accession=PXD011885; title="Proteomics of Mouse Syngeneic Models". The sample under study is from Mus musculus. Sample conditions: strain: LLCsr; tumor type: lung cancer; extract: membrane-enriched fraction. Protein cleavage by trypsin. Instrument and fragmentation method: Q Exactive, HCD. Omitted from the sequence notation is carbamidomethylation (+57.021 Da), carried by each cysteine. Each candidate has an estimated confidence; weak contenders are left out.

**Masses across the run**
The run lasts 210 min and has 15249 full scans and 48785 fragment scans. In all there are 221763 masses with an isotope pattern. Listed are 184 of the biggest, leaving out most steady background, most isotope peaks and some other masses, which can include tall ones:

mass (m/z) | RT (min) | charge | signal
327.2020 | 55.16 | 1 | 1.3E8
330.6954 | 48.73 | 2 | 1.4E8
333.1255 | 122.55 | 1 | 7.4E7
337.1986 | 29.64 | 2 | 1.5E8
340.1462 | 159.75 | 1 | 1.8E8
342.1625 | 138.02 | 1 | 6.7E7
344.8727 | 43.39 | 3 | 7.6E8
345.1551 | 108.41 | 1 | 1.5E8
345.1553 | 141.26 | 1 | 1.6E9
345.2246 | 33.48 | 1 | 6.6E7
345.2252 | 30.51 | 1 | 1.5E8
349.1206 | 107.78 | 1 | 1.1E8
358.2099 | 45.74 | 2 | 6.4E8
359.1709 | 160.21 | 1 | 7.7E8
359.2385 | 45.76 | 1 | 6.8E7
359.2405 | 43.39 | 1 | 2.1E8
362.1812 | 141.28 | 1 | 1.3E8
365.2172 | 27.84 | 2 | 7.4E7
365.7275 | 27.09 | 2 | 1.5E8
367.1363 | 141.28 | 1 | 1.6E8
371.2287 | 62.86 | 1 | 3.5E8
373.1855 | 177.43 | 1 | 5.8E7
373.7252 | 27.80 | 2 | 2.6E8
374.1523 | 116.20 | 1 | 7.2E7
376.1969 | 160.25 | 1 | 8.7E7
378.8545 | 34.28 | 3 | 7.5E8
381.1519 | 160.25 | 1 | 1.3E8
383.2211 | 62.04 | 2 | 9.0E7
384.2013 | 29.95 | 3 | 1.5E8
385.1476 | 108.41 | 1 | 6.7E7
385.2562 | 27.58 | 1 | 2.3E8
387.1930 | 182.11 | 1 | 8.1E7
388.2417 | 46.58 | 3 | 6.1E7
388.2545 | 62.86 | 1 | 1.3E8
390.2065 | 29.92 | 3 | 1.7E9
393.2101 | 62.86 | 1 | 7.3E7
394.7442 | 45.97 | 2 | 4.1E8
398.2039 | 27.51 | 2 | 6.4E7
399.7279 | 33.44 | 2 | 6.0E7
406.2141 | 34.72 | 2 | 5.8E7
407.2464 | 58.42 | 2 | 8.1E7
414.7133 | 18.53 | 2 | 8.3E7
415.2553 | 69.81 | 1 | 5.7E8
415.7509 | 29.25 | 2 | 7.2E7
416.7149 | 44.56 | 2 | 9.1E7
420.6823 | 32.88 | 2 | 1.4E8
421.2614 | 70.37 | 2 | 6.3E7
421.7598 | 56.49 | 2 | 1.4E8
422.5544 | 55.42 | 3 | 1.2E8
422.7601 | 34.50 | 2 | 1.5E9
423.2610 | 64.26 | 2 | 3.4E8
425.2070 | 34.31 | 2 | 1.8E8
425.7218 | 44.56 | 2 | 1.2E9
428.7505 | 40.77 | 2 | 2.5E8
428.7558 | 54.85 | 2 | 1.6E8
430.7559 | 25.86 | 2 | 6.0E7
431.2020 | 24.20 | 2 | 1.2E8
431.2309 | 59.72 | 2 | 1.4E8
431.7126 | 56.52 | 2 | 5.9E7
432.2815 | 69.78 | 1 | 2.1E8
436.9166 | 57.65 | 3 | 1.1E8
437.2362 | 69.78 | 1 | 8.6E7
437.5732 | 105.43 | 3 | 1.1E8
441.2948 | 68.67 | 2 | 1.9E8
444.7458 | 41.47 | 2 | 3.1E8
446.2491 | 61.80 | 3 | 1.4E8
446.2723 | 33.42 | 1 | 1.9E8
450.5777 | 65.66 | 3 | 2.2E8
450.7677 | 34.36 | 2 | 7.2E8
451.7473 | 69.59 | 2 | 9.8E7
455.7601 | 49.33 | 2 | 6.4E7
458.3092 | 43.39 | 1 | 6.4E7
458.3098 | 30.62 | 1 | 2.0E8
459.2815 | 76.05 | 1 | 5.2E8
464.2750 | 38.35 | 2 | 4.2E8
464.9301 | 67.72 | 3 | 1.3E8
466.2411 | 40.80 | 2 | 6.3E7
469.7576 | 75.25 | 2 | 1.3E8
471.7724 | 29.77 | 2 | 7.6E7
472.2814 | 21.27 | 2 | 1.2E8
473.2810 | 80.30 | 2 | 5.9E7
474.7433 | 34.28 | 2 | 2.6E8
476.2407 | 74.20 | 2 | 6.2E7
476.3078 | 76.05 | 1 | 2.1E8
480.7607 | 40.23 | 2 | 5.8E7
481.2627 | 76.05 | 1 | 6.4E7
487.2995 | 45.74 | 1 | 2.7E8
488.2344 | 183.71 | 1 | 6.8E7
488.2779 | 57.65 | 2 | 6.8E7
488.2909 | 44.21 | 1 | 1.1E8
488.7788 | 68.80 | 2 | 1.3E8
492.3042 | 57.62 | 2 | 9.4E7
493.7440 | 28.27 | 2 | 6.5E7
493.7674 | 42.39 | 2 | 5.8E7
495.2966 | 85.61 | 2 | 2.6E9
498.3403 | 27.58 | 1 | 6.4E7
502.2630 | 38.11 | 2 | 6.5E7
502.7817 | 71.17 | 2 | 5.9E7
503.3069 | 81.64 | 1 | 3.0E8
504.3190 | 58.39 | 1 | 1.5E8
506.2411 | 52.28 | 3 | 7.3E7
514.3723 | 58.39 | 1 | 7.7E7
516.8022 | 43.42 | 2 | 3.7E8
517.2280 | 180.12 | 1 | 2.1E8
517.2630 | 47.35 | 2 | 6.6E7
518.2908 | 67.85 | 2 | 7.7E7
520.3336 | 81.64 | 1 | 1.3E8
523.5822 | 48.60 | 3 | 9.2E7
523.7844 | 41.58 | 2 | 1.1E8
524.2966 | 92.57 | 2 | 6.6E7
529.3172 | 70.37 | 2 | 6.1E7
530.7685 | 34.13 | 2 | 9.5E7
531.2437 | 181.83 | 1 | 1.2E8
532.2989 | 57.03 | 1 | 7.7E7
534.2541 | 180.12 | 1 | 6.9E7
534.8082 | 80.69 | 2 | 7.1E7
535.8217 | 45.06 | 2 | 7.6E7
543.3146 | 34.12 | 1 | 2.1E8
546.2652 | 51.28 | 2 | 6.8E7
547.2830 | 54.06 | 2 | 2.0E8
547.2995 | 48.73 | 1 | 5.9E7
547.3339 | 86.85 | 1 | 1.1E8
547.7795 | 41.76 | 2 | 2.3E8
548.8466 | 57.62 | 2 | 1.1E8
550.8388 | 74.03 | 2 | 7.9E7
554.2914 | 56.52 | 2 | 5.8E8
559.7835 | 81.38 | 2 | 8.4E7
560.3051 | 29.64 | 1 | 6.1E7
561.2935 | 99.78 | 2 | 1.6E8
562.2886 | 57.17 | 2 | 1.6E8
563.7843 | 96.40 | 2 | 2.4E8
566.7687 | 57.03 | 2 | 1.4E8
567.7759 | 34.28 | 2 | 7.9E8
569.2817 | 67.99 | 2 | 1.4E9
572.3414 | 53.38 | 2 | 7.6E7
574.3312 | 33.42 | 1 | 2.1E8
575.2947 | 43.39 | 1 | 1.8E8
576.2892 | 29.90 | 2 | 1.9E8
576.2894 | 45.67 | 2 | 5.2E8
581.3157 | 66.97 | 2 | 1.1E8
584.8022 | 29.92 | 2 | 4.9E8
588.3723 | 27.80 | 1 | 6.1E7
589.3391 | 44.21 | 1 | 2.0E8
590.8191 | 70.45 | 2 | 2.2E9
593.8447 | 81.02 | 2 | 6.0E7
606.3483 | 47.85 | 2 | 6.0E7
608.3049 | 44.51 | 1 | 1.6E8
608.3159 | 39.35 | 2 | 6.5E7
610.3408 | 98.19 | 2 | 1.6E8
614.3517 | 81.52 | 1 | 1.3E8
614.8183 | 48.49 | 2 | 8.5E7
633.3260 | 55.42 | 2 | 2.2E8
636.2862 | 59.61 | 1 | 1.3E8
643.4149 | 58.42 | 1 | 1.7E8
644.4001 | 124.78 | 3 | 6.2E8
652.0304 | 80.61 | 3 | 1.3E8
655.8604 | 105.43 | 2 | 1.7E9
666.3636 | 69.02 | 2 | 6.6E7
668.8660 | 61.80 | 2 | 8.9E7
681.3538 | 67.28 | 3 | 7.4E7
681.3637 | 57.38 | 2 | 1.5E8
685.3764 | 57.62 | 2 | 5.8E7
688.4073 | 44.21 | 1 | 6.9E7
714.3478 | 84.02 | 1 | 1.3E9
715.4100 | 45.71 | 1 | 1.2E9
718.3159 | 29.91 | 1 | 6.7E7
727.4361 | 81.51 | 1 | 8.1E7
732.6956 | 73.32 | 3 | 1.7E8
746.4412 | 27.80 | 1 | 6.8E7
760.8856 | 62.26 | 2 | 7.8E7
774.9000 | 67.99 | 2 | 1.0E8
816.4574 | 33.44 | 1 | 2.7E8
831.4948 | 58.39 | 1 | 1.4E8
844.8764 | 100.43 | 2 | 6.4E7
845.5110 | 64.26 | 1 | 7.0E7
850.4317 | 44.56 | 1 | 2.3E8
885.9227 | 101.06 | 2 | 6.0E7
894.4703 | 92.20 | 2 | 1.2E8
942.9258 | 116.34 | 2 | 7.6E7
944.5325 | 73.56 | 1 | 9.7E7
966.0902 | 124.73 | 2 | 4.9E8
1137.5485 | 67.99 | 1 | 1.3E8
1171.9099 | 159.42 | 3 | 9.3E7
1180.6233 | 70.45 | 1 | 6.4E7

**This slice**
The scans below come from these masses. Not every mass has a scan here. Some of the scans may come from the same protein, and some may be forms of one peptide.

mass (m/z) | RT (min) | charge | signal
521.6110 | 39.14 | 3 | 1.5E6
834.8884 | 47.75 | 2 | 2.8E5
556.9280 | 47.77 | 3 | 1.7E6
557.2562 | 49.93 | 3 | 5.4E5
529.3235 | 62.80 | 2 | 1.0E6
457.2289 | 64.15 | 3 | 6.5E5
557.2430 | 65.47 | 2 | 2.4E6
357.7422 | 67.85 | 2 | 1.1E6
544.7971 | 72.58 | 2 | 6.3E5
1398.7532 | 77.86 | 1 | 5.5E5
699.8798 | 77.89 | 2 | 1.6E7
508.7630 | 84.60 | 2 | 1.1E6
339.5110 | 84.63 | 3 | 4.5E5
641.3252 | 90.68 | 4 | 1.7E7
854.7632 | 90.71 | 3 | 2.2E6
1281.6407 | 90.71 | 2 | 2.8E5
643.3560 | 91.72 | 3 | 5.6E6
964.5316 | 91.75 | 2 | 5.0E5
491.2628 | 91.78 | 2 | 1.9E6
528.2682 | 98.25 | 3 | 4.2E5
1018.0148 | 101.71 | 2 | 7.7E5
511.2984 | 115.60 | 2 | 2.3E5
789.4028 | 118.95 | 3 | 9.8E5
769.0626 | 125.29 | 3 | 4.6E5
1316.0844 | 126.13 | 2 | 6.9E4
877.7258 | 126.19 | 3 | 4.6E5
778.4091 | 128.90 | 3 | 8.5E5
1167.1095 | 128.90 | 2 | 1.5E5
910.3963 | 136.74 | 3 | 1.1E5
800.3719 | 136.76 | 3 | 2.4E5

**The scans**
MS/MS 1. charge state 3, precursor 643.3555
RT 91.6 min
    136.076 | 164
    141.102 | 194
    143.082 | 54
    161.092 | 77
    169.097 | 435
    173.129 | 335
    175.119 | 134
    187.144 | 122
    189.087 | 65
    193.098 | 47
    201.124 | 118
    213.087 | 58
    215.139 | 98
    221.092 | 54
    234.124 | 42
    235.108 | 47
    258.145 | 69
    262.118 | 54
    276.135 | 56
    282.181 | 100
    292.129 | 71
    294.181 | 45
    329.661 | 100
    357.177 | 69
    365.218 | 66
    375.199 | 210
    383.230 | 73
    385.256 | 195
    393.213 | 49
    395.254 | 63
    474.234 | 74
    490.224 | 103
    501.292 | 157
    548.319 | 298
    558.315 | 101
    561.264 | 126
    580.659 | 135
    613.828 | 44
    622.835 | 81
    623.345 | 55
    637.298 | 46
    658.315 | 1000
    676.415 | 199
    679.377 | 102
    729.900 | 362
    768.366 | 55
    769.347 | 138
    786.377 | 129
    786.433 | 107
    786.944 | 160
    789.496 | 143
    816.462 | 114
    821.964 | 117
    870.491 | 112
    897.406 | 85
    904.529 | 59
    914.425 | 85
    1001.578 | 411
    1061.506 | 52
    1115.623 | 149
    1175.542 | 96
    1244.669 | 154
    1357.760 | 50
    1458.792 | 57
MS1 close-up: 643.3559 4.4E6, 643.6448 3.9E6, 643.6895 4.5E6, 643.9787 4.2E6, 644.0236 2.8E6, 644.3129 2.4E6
Peak labels: 169.097 internal PA; 1001.578 y8; 729.900 y12++; 548.319 y4; 676.415 y5; 385.256 y3; 141.102 internal PA-CO; 136.076 immonium Y; 501.292 y8++; 1244.669 y10; 1115.623 y9; 789.496 y6; 580.659 y15+++; 175.119 y1; 187.144 internal IT-CO; 821.964 y14++; 870.491 y15++; 679.377 y11++; 558.315 y9++; 282.181 internal PAI; 215.139 internal IT; 622.835 y10++; 161.092 a2; 383.230 internal TPAI; 357.177 b4; 258.145 a3; 189.087 b2; 395.254 y6++; 904.529 y7; 213.087 internal PD; 1458.792 y12; 1357.760 y11; 613.828 y10-H2O++
Leading candidate: STPAITLENPDIKYPLR (99%)
Source protein: NADH-cytochrome b5 reductase 3 (Cyb5r3, Q9DCN2)
Likely also present: SLGYAYVNFQQPADAER, charge 3, m/z 643.65; its peaks: 201.124 b2; 375.199 y3; 490.224 y4; 561.264 y5; 658.315 y6; 786.377 y7; 1061.506 y9; 1175.542 y10

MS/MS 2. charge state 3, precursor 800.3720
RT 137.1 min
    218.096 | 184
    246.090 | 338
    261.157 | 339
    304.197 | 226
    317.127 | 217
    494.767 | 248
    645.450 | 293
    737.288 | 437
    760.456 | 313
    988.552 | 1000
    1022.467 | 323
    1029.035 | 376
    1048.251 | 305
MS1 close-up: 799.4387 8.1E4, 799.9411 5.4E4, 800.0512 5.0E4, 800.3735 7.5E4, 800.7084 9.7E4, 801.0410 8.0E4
Peak labels: 988.552 y9; 261.157 y2; 246.090 b2; 760.456 y7; 317.127 b3; 218.096 a2
Leading candidate: NMALFEEEMDSNPMVSSLLNK (90%)
Source protein: Solute carrier family 12 member 7 (Slc12a7, Q9WVL3)

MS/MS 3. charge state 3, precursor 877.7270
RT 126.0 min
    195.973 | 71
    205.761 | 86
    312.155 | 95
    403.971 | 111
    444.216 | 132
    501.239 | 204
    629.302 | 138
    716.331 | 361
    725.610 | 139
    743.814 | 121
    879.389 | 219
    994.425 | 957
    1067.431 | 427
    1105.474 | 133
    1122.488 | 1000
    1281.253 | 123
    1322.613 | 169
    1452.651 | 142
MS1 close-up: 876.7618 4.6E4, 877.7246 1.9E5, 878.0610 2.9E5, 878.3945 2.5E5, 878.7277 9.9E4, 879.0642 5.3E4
Peak labels: 1122.488 y10; 994.425 y9; 1067.431 b9; 716.331 y7; 879.389 y8; 501.239 y5; 1322.613 y12; 629.302 y6; 1105.474 y10-NH3; 444.216 y4
Leading candidate: CTVEYGEDLLESIQDYSQGGPDR (90%)
Source protein: DNA (cytosine-5)-methyltransferase 1 (Dnmt1, P13864)

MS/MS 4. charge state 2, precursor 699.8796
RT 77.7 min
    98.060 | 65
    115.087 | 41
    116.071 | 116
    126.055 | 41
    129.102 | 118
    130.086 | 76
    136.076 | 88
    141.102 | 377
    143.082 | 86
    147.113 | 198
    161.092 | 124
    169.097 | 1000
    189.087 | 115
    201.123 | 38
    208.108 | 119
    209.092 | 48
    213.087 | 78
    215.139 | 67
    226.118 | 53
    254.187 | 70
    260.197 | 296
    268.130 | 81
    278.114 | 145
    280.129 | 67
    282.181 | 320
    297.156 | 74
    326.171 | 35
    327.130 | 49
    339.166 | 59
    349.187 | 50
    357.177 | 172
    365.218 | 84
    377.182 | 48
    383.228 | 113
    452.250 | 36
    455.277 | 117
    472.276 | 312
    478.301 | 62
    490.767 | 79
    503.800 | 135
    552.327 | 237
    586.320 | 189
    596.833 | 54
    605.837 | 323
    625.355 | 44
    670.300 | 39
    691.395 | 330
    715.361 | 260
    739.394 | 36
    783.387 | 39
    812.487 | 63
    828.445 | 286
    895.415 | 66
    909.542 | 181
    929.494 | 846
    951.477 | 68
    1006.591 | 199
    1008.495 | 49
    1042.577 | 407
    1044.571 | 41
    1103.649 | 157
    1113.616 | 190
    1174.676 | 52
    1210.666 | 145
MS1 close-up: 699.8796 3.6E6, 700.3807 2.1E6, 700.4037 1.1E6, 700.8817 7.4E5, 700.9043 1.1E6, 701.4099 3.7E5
Relative to scan 1, the neutral mass is about 529.30 Da lighter. Recurring here: that scan's b2 and b4. Moved by the same mass: that scan's y5 to 147.113 (y1 here), y6 to 260.197 (y2 here), y8 to 472.276 (y4 here), y9 to 586.320 (y5 here), y10 to 715.361 (y6 here).
Peak labels: 169.097 internal PA; 929.494 y8; 1042.577 y9; 141.102 internal PA-CO; 605.837 y11++; 282.181 internal PAI; 472.276 y4; 260.197 y2; 828.445 y7; 715.361 y6; 147.113 y1; 1113.616 y10; 586.320 y5; 357.177 b4; 1210.666 y11; 161.092 a2; 129.102 y1-H2O; 189.087 b2; 383.228 internal TPAI; 268.130 b3-H2O; 213.087 internal PD; 130.086 y1-NH3; 215.139 internal IT; 339.166 b4-H2O; 596.833 y11-H2O++; 327.130 internal NPD; 625.355 internal PAITLE; 452.250 b5-H2O; 326.171 internal PDI
Leading candidate: STPAITLENPDIK (99%)
Source protein: NADH-cytochrome b5 reductase 3 (Cyb5r3, Q9DCN2)
Likely also present: QPAPPPPLEAAALK, charge 2, m/z 700.40; its peaks: 226.118 b2; 297.156 b3; 812.487 y8; 909.542 y9; 1006.591 y10; 1103.649 y11; 1174.676 y12

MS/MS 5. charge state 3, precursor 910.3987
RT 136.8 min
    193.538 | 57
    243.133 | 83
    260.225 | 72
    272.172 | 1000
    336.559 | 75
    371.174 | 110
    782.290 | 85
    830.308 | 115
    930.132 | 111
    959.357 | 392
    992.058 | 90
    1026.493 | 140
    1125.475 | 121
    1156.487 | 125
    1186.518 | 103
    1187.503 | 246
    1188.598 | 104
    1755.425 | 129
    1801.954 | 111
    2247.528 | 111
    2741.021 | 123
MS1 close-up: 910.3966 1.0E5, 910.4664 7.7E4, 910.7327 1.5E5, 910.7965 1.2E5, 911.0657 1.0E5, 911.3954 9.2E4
Peak labels: 272.172 y2; 959.357 b7; 1026.493 y8; 830.308 b6; 371.174 internal CPI; 1186.518 y9; 243.133 internal EL
Leading candidate: (ac)-MHNFEEELTCPICYSIFEDPR (90%)
Source protein: Tripartite motif-containing protein 59 (Trim59, Q922Y2)

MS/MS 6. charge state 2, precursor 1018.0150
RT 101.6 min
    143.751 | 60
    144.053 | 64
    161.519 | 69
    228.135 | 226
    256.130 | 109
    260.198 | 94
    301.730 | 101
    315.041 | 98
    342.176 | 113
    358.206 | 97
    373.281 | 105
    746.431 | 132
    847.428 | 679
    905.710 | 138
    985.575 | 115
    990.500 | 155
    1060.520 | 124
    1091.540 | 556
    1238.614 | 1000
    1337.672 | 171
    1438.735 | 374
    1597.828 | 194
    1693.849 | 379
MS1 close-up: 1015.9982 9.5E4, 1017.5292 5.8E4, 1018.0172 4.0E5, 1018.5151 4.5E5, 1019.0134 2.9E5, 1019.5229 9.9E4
Peak labels: 1238.614 y10; 847.428 y15++; 1091.540 y9; 1693.849 y15; 1438.735 y12; 228.135 b2; 1337.672 y11; 990.500 y8; 746.431 y6; 342.176 b3; 256.130 internal PGT; 373.281 y3; 260.198 y2
Leading candidate: LNNPGTTVFTEDCNVLLK (99%)
Source protein: DNA (cytosine-5)-methyltransferase 1 (Dnmt1, P13864)

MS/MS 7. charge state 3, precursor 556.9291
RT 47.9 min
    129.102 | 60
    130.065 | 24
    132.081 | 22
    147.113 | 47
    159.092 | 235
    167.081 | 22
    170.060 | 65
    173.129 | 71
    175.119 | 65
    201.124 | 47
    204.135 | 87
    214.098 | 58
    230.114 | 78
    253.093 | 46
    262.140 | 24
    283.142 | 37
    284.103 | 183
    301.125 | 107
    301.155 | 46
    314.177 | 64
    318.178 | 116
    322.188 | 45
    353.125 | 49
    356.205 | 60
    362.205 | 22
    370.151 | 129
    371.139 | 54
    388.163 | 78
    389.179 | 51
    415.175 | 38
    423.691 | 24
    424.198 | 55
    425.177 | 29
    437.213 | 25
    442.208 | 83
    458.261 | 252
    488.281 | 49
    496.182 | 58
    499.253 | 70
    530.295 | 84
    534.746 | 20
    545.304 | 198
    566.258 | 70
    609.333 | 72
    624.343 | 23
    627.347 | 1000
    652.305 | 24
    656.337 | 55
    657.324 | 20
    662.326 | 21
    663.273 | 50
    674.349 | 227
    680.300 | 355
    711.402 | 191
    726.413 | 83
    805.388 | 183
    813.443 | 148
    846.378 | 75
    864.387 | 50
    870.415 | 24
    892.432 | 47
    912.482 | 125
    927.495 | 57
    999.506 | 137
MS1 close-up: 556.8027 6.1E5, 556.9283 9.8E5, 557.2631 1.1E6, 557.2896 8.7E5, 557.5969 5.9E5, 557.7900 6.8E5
Peak labels: 680.300 b6; 674.349 y7; 545.304 y6; 805.388 y8; 318.178 y3; 204.135 y2; 846.378 b8-H2O; 566.258 b5; 129.102 y1-H2O; 496.182 internal HDEN; 656.337 y7-H2O; 389.179 b7++; 663.273 b6-NH3; 864.387 b8; 488.281 y5; 147.113 y1; 322.188 b3; 437.213 b4; 423.691 b8-H2O++; 652.305 a6; 657.324 y7-NH3
Leading candidate: AIHDENPSMEGGINGK (99%)
Source protein: DNA (cytosine-5)-methyltransferase 1 (Dnmt1, P13864)

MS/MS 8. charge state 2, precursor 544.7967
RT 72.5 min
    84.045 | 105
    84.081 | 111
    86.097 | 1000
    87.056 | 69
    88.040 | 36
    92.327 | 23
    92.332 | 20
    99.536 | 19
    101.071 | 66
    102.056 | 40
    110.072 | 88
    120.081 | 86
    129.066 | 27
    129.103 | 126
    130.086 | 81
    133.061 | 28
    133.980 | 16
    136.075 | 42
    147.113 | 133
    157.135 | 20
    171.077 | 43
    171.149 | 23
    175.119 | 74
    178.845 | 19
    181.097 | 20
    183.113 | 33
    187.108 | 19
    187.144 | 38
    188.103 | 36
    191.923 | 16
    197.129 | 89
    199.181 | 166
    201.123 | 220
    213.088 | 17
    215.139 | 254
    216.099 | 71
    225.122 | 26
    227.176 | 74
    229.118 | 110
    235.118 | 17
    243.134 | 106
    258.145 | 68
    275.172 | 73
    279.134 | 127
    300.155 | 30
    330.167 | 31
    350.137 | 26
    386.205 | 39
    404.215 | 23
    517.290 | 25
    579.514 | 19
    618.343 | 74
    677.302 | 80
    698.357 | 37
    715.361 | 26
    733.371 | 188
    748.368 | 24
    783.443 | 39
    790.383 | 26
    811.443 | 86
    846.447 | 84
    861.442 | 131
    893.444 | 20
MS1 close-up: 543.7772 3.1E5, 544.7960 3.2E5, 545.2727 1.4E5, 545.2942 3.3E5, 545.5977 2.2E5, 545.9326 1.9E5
Peak labels: 86.097 immonium L/I; 215.139 a2; 201.123 internal ID-CO; 733.371 y6; 199.181 internal LI-CO; 147.113 y1; 129.103 y1-H2O; 84.081 immonium K-NH3; 229.118 internal ID; 243.134 b2; 84.045 immonium E-H2O; 846.447 y7; 130.086 y1-NH3; 227.176 internal LI; 618.343 y5; 275.172 y2; 258.145 y2-NH3; 101.071 immonium Q; 102.056 a1; 386.205 y3-H2O; 88.040 immonium D; 330.167 internal IDT; 715.361 y6-H2O; 225.122 b2-H2O; 517.290 y4; 404.215 y3
Leading candidate: ELIDTLEQK (99%)
Source protein: Tripartite motif-containing protein 59 (Trim59, Q922Y2)

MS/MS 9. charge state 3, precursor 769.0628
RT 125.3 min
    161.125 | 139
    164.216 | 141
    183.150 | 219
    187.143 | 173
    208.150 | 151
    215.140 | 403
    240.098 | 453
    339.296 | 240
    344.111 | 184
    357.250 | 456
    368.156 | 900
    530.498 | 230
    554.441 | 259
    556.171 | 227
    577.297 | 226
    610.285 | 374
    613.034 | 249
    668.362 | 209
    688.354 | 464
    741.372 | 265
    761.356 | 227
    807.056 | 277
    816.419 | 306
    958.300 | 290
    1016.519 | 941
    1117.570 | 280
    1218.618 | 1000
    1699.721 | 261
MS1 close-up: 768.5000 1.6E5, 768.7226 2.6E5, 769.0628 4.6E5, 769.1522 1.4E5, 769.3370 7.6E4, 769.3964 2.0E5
Peak labels: 1218.618 y11; 1016.519 y9; 368.156 b3-H2O; 688.354 y6; 357.250 y3; 240.098 b2-H2O; 215.140 internal TI; 610.285 b5-H2O; 816.419 y7; 1117.570 y10; 741.372 b6; 187.143 internal TI-CO
Leading candidate: EQQLELMTITTSLQDESPLK via the M+1 peak (90%)
Source protein: Tripartite motif-containing protein 59 (Trim59, Q922Y2)

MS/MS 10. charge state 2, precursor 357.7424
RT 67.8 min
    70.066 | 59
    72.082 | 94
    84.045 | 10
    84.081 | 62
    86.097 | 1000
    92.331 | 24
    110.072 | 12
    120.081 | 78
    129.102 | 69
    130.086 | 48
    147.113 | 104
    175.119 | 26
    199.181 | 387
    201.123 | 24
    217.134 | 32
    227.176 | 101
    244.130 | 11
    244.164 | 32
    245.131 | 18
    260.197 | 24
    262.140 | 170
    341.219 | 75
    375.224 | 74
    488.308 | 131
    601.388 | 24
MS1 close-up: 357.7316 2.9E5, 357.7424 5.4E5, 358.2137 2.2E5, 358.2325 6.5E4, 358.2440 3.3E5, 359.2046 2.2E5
Peak labels: none
Leading candidate: not identified

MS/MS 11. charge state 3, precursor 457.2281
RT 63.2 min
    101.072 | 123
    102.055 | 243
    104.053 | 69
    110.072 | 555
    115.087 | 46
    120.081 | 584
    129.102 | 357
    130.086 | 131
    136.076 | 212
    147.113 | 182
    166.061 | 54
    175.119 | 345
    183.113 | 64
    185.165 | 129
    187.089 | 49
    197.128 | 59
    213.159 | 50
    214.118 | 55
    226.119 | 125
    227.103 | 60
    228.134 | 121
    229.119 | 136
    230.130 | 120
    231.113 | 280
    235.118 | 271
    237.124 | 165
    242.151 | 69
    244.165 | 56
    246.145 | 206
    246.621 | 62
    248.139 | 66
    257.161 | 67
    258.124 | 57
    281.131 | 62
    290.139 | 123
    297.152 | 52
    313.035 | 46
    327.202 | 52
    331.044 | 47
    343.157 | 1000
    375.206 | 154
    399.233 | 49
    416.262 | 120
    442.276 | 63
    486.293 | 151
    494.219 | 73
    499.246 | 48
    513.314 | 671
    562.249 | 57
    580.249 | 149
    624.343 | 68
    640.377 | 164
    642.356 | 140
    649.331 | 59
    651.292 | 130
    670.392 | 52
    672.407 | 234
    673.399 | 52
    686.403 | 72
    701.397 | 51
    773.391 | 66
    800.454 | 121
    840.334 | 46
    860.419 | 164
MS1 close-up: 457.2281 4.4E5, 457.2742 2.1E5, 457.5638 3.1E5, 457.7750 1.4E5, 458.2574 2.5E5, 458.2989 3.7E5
Peak labels: 513.314 y4; 120.081 immonium F; 110.072 immonium H; 175.119 y1; 102.055 immonium E; 860.419 y7; 580.249 b5-NH3; 642.356 y5; 101.072 a1; 290.139 b5-H2O++; 416.262 y3; 104.053 immonium M; 624.343 y5-H2O; 257.161 y4++; 248.139 a2; 773.391 y6; 246.621 b4-H2O++; 258.124 b2-H2O; 399.233 y3-NH3; 499.246 y8++; 840.334 b7-NH3
Leading candidate: QFPHSMEPQLR (99%)
Source protein: mRNA turnover protein 4 homolog (Mrto4, Q9D0I8)

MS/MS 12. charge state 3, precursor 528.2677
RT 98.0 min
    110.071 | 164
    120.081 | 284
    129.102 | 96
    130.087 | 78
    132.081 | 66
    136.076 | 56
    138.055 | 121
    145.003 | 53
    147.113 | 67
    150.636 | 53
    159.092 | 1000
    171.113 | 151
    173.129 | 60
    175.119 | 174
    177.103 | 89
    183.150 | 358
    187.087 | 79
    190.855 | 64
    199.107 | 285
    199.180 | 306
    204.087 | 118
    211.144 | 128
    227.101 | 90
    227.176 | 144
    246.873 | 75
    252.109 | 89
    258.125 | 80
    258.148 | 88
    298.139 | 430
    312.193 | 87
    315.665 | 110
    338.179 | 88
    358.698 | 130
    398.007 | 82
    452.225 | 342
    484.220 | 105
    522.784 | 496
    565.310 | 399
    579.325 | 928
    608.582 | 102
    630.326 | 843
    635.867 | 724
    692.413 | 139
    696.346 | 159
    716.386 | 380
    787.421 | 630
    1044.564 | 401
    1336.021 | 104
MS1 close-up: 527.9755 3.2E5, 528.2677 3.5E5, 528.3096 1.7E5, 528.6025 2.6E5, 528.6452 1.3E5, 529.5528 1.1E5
Peak labels: 159.092 immonium W; 630.326 y5; 298.139 internal PEA; 565.310 b5; 452.225 b4; 110.071 immonium H; 696.346 b6; 315.665 y5++; 484.220 internal AWPE; 129.102 y1-H2O; 252.109 b2; 130.087 y1-NH3; 147.113 y1
Leading candidate: HNTVLMAWPEAWK (99%)
Source protein: Solute carrier family 12 member 7 (Slc12a7, Q9WVL3)
Likely also present: TPILLGSLAHQIYR, charge 3, m/z 527.98; its peaks: 175.119 y1; 199.107 b2; 312.193 b3; 579.325 y4; 716.386 y5; 787.421 y6; 1044.564 y9

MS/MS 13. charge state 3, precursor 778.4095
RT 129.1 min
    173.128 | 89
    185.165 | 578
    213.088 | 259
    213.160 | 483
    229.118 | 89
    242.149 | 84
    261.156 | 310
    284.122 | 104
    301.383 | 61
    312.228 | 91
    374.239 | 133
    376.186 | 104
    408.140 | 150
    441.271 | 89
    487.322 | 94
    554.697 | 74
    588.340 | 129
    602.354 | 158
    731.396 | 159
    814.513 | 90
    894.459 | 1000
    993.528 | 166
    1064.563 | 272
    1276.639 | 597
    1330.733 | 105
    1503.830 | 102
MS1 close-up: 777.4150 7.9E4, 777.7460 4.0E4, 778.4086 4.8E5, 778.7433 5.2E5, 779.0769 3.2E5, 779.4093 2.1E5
Peak labels: 894.459 y7; 1276.639 y11; 185.165 a2; 213.160 b2; 261.156 y2; 1064.563 y9; 213.088 internal PD; 993.528 y8; 731.396 y6; 602.354 y5; 408.140 internal YED; 374.239 y3; 588.340 b5; 376.186 internal VEF; 284.122 internal PDA; 487.322 y4; 312.228 b3; 229.118 internal VE; 441.271 b4; 242.149 internal LQ
Leading candidate: IVVEFLQNNPDAVYEDLINK (99%)
Source protein: DNA (cytosine-5)-methyltransferase 1 (Dnmt1, P13864)

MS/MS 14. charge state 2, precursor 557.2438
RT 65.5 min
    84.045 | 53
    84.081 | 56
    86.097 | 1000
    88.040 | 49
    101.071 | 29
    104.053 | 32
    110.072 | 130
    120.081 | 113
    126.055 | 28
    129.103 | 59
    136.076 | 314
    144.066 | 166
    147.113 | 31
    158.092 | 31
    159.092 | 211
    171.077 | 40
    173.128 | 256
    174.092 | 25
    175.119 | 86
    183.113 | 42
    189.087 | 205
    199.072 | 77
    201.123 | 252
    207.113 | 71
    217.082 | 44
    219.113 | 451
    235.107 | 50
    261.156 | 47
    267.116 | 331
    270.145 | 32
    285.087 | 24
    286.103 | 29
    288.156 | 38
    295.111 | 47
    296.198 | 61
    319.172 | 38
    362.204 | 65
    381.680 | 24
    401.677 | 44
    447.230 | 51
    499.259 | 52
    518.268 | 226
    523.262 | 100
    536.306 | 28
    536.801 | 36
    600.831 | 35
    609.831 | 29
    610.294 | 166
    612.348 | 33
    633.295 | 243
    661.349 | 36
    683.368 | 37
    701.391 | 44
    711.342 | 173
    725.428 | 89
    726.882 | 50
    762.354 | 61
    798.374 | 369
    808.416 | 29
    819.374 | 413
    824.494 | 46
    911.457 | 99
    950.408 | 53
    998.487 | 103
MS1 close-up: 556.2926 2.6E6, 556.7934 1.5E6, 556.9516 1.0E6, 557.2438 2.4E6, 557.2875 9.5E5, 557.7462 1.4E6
Peak labels: 819.374 y7; 267.116 a2; 136.076 immonium Y; 633.295 y6; 518.268 y5; 159.092 immonium W; 175.119 y1; 950.408 y8; 84.045 immonium Q-NH3; 447.230 y4; 88.040 immonium D; 295.111 b2; 401.677 y7-NH3++; 319.172 y3; 104.053 immonium M; 158.092 y1-NH3; 101.071 immonium Q
Leading candidate: YMWDAQSGR (99%)
Source protein: mRNA turnover protein 4 homolog (Mrto4, Q9D0I8)
Likely also present: ISISTSGGSFR, charge 2, m/z 556.29; its peaks: 201.123 b2; 523.262 y5; 610.294 y6; 711.342 y7; 798.374 y8; 911.457 y9; 998.487 y10

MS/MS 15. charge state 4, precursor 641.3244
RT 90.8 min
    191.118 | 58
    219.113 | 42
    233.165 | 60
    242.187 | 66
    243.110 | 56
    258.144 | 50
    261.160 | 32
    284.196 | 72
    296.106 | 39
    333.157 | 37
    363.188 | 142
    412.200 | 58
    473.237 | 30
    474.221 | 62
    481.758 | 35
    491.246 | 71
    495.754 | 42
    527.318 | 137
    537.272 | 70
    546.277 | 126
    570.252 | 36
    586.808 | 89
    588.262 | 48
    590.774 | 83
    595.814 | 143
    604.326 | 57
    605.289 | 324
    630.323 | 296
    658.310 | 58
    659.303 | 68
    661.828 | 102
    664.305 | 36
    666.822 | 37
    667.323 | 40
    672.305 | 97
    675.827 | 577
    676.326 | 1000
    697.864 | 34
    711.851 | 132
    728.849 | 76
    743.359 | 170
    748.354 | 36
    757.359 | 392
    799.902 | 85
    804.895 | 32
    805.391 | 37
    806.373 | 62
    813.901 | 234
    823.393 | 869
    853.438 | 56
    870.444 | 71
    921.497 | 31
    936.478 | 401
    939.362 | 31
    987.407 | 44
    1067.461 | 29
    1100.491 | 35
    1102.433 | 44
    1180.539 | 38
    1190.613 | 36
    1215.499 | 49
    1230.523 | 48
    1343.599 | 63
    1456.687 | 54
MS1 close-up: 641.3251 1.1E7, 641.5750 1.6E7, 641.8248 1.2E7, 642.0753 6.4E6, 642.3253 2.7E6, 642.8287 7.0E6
Peak labels: 676.326 y6; 823.393 y7; 675.827 b12++; 936.478 y8; 757.359 b13++; 605.289 y5; 813.901 b14++; 595.814 b11++; 363.188 y3; 527.318 b5; 546.277 b10++; 586.808 b11-H2O++; 284.196 b3; 870.444 b15++; 491.246 y4; 537.272 b10-H2O++; 659.303 y6-NH3; 242.187 internal LK; 806.373 y7-NH3; 474.221 y4-NH3; 233.165 internal LF-CO; 412.200 y7++; 658.310 y6-H2O; 191.118 internal FA-CO; 853.438 b8; 243.110 internal NQ; 258.144 y2-H2O; 588.262 y5-NH3; 219.113 internal FA; 495.754 b9++; 667.323 b12-H2O++ isotope; 666.822 b12-H2O++; 333.157 internal FAN; 805.391 y7-H2O; 1190.613 b11; 748.354 b13-H2O++; 664.305 internal PNDHTV; 804.895 b14-H2O++; 261.160 internal LF; 473.237 y4-H2O
Leading candidate: AVLKDPNDHTVCYLLFANQSEK (99%)
Source protein: NADH-cytochrome b5 reductase 3 (Cyb5r3, Q9DCN2)

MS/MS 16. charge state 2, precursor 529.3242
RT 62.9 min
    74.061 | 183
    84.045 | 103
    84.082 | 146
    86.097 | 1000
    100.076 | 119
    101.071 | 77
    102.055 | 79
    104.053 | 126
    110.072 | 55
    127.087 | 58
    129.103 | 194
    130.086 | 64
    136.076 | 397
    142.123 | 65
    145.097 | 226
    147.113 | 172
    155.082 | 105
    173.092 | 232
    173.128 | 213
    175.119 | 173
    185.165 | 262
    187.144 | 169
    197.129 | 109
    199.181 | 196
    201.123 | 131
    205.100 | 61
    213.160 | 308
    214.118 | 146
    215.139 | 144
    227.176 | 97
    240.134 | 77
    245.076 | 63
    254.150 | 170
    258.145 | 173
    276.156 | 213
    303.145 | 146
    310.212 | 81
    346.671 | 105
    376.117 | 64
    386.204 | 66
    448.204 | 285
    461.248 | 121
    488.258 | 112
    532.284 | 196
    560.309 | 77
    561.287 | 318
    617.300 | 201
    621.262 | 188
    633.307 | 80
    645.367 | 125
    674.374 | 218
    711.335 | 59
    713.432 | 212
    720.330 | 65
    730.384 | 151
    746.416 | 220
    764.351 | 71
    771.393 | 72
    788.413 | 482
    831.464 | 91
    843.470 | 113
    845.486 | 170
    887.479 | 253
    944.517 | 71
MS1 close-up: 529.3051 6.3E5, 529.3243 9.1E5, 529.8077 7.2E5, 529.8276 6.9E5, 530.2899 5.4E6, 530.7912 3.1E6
Peak labels: 86.097 immonium L/I; 213.160 b2; 185.165 a2; 746.416 y7; 532.284 y5; 74.061 immonium T; 175.119 y1; 845.486 y8; 645.367 y6; 461.248 y4; 84.045 immonium Q-NH3; 101.071 immonium Q
Leading candidate: VLVTLAAQSR (99%)
Source protein: FAST kinase domain-containing protein 4 (Tbrg4, Q91YM4)
Likely also present: ATVNLLGDEK, charge 2, m/z 530.29; its peaks: 147.113 y1; 173.092 b2; 276.156 y2; 386.204 b4; 448.204 y4; 561.287 y5; 674.374 y6; 788.413 y7; 887.479 y8

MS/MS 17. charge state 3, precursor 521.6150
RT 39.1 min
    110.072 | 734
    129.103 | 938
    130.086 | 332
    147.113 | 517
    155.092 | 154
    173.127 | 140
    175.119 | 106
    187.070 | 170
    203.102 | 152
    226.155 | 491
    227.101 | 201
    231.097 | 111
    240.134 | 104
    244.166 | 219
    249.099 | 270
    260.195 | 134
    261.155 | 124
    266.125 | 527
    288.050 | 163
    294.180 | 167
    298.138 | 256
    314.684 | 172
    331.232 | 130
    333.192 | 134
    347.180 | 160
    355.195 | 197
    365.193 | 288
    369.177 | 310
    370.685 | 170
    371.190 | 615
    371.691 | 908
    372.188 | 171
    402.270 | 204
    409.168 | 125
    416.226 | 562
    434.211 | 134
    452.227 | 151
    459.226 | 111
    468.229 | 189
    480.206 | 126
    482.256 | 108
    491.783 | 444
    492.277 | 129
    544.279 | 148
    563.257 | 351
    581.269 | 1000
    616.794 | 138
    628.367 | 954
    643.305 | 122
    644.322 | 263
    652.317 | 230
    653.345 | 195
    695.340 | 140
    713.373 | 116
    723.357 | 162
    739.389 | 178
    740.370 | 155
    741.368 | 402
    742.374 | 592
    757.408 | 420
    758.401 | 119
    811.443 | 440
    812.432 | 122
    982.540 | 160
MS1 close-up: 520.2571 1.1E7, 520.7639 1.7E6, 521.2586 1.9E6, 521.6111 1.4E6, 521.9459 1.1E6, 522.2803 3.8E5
Peak labels: 581.269 b5; 628.367 y6; 129.103 y1-H2O; 110.072 immonium H; 266.125 b2; 147.113 y1; 226.155 internal PK; 491.783 y9++; 757.408 y7; 563.257 b5-H2O; 130.086 y1-NH3; 369.177 internal PEAA; 365.193 b3; 249.099 b2-NH3; 298.138 internal PEA; 652.317 b12++; 402.270 y4; 227.101 internal EP; 355.195 internal EPK; 468.229 b8++; 739.389 y7-H2O; 314.684 y6++; 347.180 b3-H2O; 982.540 y9; 740.370 y7-NH3; 452.227 b4; 616.794 b11++; 260.195 y2; 434.211 b4-H2O; 331.232 y3; 643.305 b12-H2O++; 713.373 y13++; 459.226 b8-H2O++; 482.256 internal PEAAI
Leading candidate: HQVSEPKEPEAAIK (90%)
Source protein: DNA (cytosine-5)-methyltransferase 1 (Dnmt1, P13864)

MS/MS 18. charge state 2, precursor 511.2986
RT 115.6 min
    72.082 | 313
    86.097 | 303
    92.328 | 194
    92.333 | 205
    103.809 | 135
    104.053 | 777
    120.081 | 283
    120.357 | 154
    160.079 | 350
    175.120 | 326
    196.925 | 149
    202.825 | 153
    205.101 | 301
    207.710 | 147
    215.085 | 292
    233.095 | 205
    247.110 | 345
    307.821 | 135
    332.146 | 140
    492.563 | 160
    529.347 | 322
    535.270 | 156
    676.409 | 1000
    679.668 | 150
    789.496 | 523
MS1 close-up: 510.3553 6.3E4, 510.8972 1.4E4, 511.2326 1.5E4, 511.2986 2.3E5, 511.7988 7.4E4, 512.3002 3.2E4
Peak labels: 676.409 y5; 104.053 immonium M; 789.496 y6; 175.120 y1; 529.347 y4; 86.097 immonium L/I; 205.101 a2; 215.085 b2-H2O; 120.081 immonium F; 233.095 b2
Leading candidate: MTLFQLLR (99%)
Source protein: NADH dehydrogenase [ubiquinone] 1 beta subcomplex subunit 1 (Ndufb1, P0DN34)

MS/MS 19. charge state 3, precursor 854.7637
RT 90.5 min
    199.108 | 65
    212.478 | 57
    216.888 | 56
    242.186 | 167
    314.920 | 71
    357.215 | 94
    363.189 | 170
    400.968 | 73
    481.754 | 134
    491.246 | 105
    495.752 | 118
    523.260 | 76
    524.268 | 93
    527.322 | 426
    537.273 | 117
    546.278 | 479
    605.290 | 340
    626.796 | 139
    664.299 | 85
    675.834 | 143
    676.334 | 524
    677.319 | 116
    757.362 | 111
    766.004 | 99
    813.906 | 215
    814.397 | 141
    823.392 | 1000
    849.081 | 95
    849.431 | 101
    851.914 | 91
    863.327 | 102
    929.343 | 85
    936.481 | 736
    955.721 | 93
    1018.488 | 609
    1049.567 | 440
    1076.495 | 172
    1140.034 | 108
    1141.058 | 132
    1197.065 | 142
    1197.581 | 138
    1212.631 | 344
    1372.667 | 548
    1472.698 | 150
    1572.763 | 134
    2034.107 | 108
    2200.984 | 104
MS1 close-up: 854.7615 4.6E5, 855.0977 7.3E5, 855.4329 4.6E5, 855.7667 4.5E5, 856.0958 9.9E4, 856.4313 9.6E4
Same neutral mass as scan 15, at another charge and at about the same time. Shared peaks include scan 15's b13++, b14++, y3, y4, y5, y6, y7 and y8.
Peak labels: 823.392 y7; 936.481 y8; 1018.488 y17++; 1372.667 y11; 676.334 y6; 546.278 b10++; 1049.567 y9; 527.322 b5; 1212.631 y10; 605.290 y5; 813.906 b14++; 363.189 y3; 242.186 internal LK; 675.834 b12++; 1572.763 y13; 495.752 b9++; 537.273 b10-H2O++; 757.362 b13++; 1140.034 y19++; 491.246 y4; 849.081 parent-NH3+++; 357.215 internal LKD
Leading candidate: AVLKDPNDHTVCYLLFANQSEK (99%)
Source protein: NADH-cytochrome b5 reductase 3 (Cyb5r3, Q9DCN2)

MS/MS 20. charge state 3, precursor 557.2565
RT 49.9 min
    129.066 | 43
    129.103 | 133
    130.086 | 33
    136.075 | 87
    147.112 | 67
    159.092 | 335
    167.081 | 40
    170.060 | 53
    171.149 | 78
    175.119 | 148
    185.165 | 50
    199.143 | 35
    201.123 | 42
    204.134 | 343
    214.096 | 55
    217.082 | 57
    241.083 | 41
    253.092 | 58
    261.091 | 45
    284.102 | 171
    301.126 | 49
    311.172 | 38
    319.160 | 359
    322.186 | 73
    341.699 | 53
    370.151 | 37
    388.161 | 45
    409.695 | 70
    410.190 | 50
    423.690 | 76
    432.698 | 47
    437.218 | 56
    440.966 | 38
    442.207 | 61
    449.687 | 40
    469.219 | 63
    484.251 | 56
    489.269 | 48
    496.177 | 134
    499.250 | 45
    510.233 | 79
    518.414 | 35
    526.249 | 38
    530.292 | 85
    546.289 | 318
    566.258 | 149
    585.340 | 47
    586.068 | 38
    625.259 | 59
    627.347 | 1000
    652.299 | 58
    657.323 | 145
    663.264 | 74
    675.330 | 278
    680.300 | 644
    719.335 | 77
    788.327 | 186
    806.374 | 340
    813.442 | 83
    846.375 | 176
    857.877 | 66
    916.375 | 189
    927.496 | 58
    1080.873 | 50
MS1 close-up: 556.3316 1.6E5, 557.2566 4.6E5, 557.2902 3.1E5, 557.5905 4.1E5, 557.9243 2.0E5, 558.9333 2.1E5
Against scan 7, the neutral mass is about 0.98 Da heavier. The peaks in common include that scan's b3, b4, b5, b6, y1 and y2. Shifted by that mass: scan 7's y3 to 319.160, y5 to 489.269, y6 to 546.289, y7 to 675.330, y8 to 806.374.
Peak labels: 680.300 b6; 319.160 y3; 204.134 y2; 806.374 y8; 546.289 y6; 675.330 y7; 846.375 b8-H2O; 566.258 b5; 657.323 y7-H2O; 496.177 internal HDEN; 129.103 y1-H2O; 423.690 b8-H2O++; 663.264 b6-NH3; 322.186 b3; 147.112 y1; 253.092 internal HD; 437.218 b4; 489.269 y5; 432.698 b8++; 261.091 internal ME; 130.086 y1-NH3
Leading candidate: AIHDENPSMEGGIN(deam)GK (99%)
Source protein: DNA (cytosine-5)-methyltransferase 1 (Dnmt1, P13864)

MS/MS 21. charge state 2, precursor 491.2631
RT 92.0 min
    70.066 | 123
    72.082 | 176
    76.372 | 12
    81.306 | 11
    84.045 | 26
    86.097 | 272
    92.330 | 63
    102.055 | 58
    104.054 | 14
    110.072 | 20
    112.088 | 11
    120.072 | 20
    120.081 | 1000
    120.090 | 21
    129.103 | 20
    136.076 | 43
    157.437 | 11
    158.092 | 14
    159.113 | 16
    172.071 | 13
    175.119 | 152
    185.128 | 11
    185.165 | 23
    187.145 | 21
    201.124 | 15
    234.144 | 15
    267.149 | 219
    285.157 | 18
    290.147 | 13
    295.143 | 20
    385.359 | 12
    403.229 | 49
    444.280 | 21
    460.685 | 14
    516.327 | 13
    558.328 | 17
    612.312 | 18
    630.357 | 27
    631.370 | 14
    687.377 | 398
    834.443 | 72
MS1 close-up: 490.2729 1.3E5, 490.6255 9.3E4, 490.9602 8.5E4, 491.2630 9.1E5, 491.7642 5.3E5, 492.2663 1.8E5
Peak labels: 120.081 immonium F; 687.377 y6; 86.097 immonium L/I; 267.149 a2; 175.119 y1; 834.443 y7; 403.229 y3; 630.357 y5; 295.143 b2; 285.157 internal GNI; 158.092 y1-NH3; 290.147 y2; 172.071 internal GN; 112.088 immonium R-NH3
Leading candidate: FFGNILDR (99%)
Source protein: DNA (cytosine-5)-methyltransferase 1 (Dnmt1, P13864)

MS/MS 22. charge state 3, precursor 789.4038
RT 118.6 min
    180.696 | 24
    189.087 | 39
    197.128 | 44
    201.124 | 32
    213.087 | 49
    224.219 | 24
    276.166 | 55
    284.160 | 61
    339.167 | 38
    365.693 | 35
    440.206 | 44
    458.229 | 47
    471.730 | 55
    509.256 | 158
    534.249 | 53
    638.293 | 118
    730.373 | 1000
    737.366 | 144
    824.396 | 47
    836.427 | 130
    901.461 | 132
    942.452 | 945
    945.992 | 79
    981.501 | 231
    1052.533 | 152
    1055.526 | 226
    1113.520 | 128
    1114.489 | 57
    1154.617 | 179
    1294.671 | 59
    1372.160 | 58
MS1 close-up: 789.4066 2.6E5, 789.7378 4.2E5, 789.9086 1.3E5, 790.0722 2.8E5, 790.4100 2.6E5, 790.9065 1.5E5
Peak labels: 730.373 y6; 942.452 y8; 1055.526 y9; 1154.617 y10; 737.366 internal PPWQEV; 1113.520 b10; 638.293 internal PPWQE; 945.992 y16++; 284.160 b3-H2O; 276.166 y2; 471.730 y8++; 534.249 y4; 213.087 internal PD; 458.229 b5-H2O; 197.128 internal PV; 189.087 b2; 365.693 y6++; 201.124 internal SL
Leading candidate: TSLSSPPWQEVVLPDPVEETR (90%)
Source protein: Large ribosomal subunit protein bL21m (Mrpl21, Q9D1N9)

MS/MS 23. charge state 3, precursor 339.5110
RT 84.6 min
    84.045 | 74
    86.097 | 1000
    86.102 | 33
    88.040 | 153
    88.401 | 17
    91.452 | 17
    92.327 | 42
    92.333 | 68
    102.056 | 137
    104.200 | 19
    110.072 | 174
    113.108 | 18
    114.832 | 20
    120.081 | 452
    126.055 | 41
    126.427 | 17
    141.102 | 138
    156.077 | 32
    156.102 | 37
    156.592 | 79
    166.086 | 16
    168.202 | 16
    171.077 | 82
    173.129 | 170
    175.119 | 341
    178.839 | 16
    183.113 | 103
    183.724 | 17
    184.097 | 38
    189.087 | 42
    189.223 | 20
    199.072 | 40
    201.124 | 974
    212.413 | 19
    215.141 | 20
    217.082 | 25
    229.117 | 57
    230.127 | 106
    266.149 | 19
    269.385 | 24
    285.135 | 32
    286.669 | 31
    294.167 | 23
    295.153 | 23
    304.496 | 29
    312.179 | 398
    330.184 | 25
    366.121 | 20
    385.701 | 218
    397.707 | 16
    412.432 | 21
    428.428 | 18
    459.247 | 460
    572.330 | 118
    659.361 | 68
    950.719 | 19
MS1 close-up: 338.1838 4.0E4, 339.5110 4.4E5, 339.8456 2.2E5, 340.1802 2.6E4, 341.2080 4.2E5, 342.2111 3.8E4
Peak labels: 86.097 immonium L/I; 201.124 a2; 459.247 y3; 120.081 immonium F; 312.179 y2; 175.119 y1; 385.701 y6-H2O++; 110.072 immonium H; 88.040 a1; 102.056 immonium E; 572.330 y4; 230.127 y3++; 156.592 y2++; 84.045 immonium E-H2O; 659.361 y5; 229.117 b2; 189.087 internal ES-CO; 199.072 internal ES-H2O; 285.135 internal FH; 286.669 y4++; 330.184 y5++; 217.082 internal ES; 295.153 y2-NH3; 294.167 y2-H2O
Leading candidate: DLESLFHR (99%)
Source protein: Lamin-B2 (Lmnb2, P21619)

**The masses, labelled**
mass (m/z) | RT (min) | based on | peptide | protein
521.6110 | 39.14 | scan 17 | HQVSEPKEPEAAIK | Dnmt1
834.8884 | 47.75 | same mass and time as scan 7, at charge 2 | AIHDENPSMEGGINGK | Dnmt1
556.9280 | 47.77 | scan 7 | AIHDENPSMEGGINGK | Dnmt1
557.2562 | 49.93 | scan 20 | AIHDENPSMEGGIN(deam)GK | Dnmt1
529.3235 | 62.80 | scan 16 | VLVTLAAQSR | Tbrg4
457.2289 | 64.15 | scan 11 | QFPHSMEPQLR | Mrto4
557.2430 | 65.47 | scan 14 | YMWDAQSGR | Mrto4
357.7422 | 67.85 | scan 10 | unlabelled | -
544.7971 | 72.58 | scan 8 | ELIDTLEQK | Trim59
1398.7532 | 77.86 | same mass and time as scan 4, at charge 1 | STPAITLENPDIK | Cyb5r3
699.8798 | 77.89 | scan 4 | STPAITLENPDIK | Cyb5r3
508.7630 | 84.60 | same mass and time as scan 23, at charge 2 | DLESLFHR | Lmnb2
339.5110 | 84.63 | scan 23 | DLESLFHR | Lmnb2
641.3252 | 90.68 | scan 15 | AVLKDPNDHTVCYLLFANQSEK | Cyb5r3
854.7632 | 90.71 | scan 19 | AVLKDPNDHTVCYLLFANQSEK | Cyb5r3
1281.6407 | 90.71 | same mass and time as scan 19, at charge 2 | AVLKDPNDHTVCYLLFANQSEK | Cyb5r3
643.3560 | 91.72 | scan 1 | STPAITLENPDIKYPLR | Cyb5r3
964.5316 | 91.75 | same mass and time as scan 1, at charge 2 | STPAITLENPDIKYPLR | Cyb5r3
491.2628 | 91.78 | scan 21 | FFGNILDR | Dnmt1
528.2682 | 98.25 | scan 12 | HNTVLMAWPEAWK | Slc12a7
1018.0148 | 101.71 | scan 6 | LNNPGTTVFTEDCNVLLK | Dnmt1
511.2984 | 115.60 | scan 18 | MTLFQLLR | Ndufb1
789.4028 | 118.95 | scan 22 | TSLSSPPWQEVVLPDPVEETR | Mrpl21
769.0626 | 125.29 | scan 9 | EQQLELMTITTSLQDESPLK via the M+1 peak | Trim59
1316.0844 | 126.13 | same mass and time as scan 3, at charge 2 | CTVEYGEDLLESIQDYSQGGPDR | Dnmt1
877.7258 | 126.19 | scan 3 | CTVEYGEDLLESIQDYSQGGPDR | Dnmt1
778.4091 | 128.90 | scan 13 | IVVEFLQNNPDAVYEDLINK | Dnmt1
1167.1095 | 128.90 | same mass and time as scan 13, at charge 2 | IVVEFLQNNPDAVYEDLINK | Dnmt1
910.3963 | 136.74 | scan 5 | (ac)-MHNFEEELTCPICYSIFEDPR | Trim59
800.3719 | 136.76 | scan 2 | NMALFEEEMDSNPMVSSLLNK | Slc12a7

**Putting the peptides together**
- Scans 1, 4, 15 and 19: 3 peptides of NADH-cytochrome b5 reductase 3 (Cyb5r3, Q9DCN2). These scans cover residues 30-46 and 193-214 of its 301 residues.
- Scans 2 and 12: 2 peptides of Solute carrier family 12 member 7 (Slc12a7, Q9WVL3). These scans cover residues 68-88 and 788-800 of its 1083 residues.
- Scans 3, 6, 7, 13, 17, 20 and 21: 6 peptides of DNA (cytosine-5)-methyltransferase 1 (Dnmt1, P13864). These scans cover residues 447-462, 517-536, 1063-1085, 1125-1138, 1182-1199 and 1567-1574 of its 1620 residues.
- Scans 5, 8 and 9: 3 peptides of Tripartite motif-containing protein 59 (Trim59, Q922Y2). These scans cover residues 1-21, 191-199 and 230-249 of its 403 residues.
- Scans 11 and 14: 2 peptides of mRNA turnover protein 4 homolog (Mrto4, Q9D0I8). These scans cover residues 144-154 and 206-214 of its 239 residues.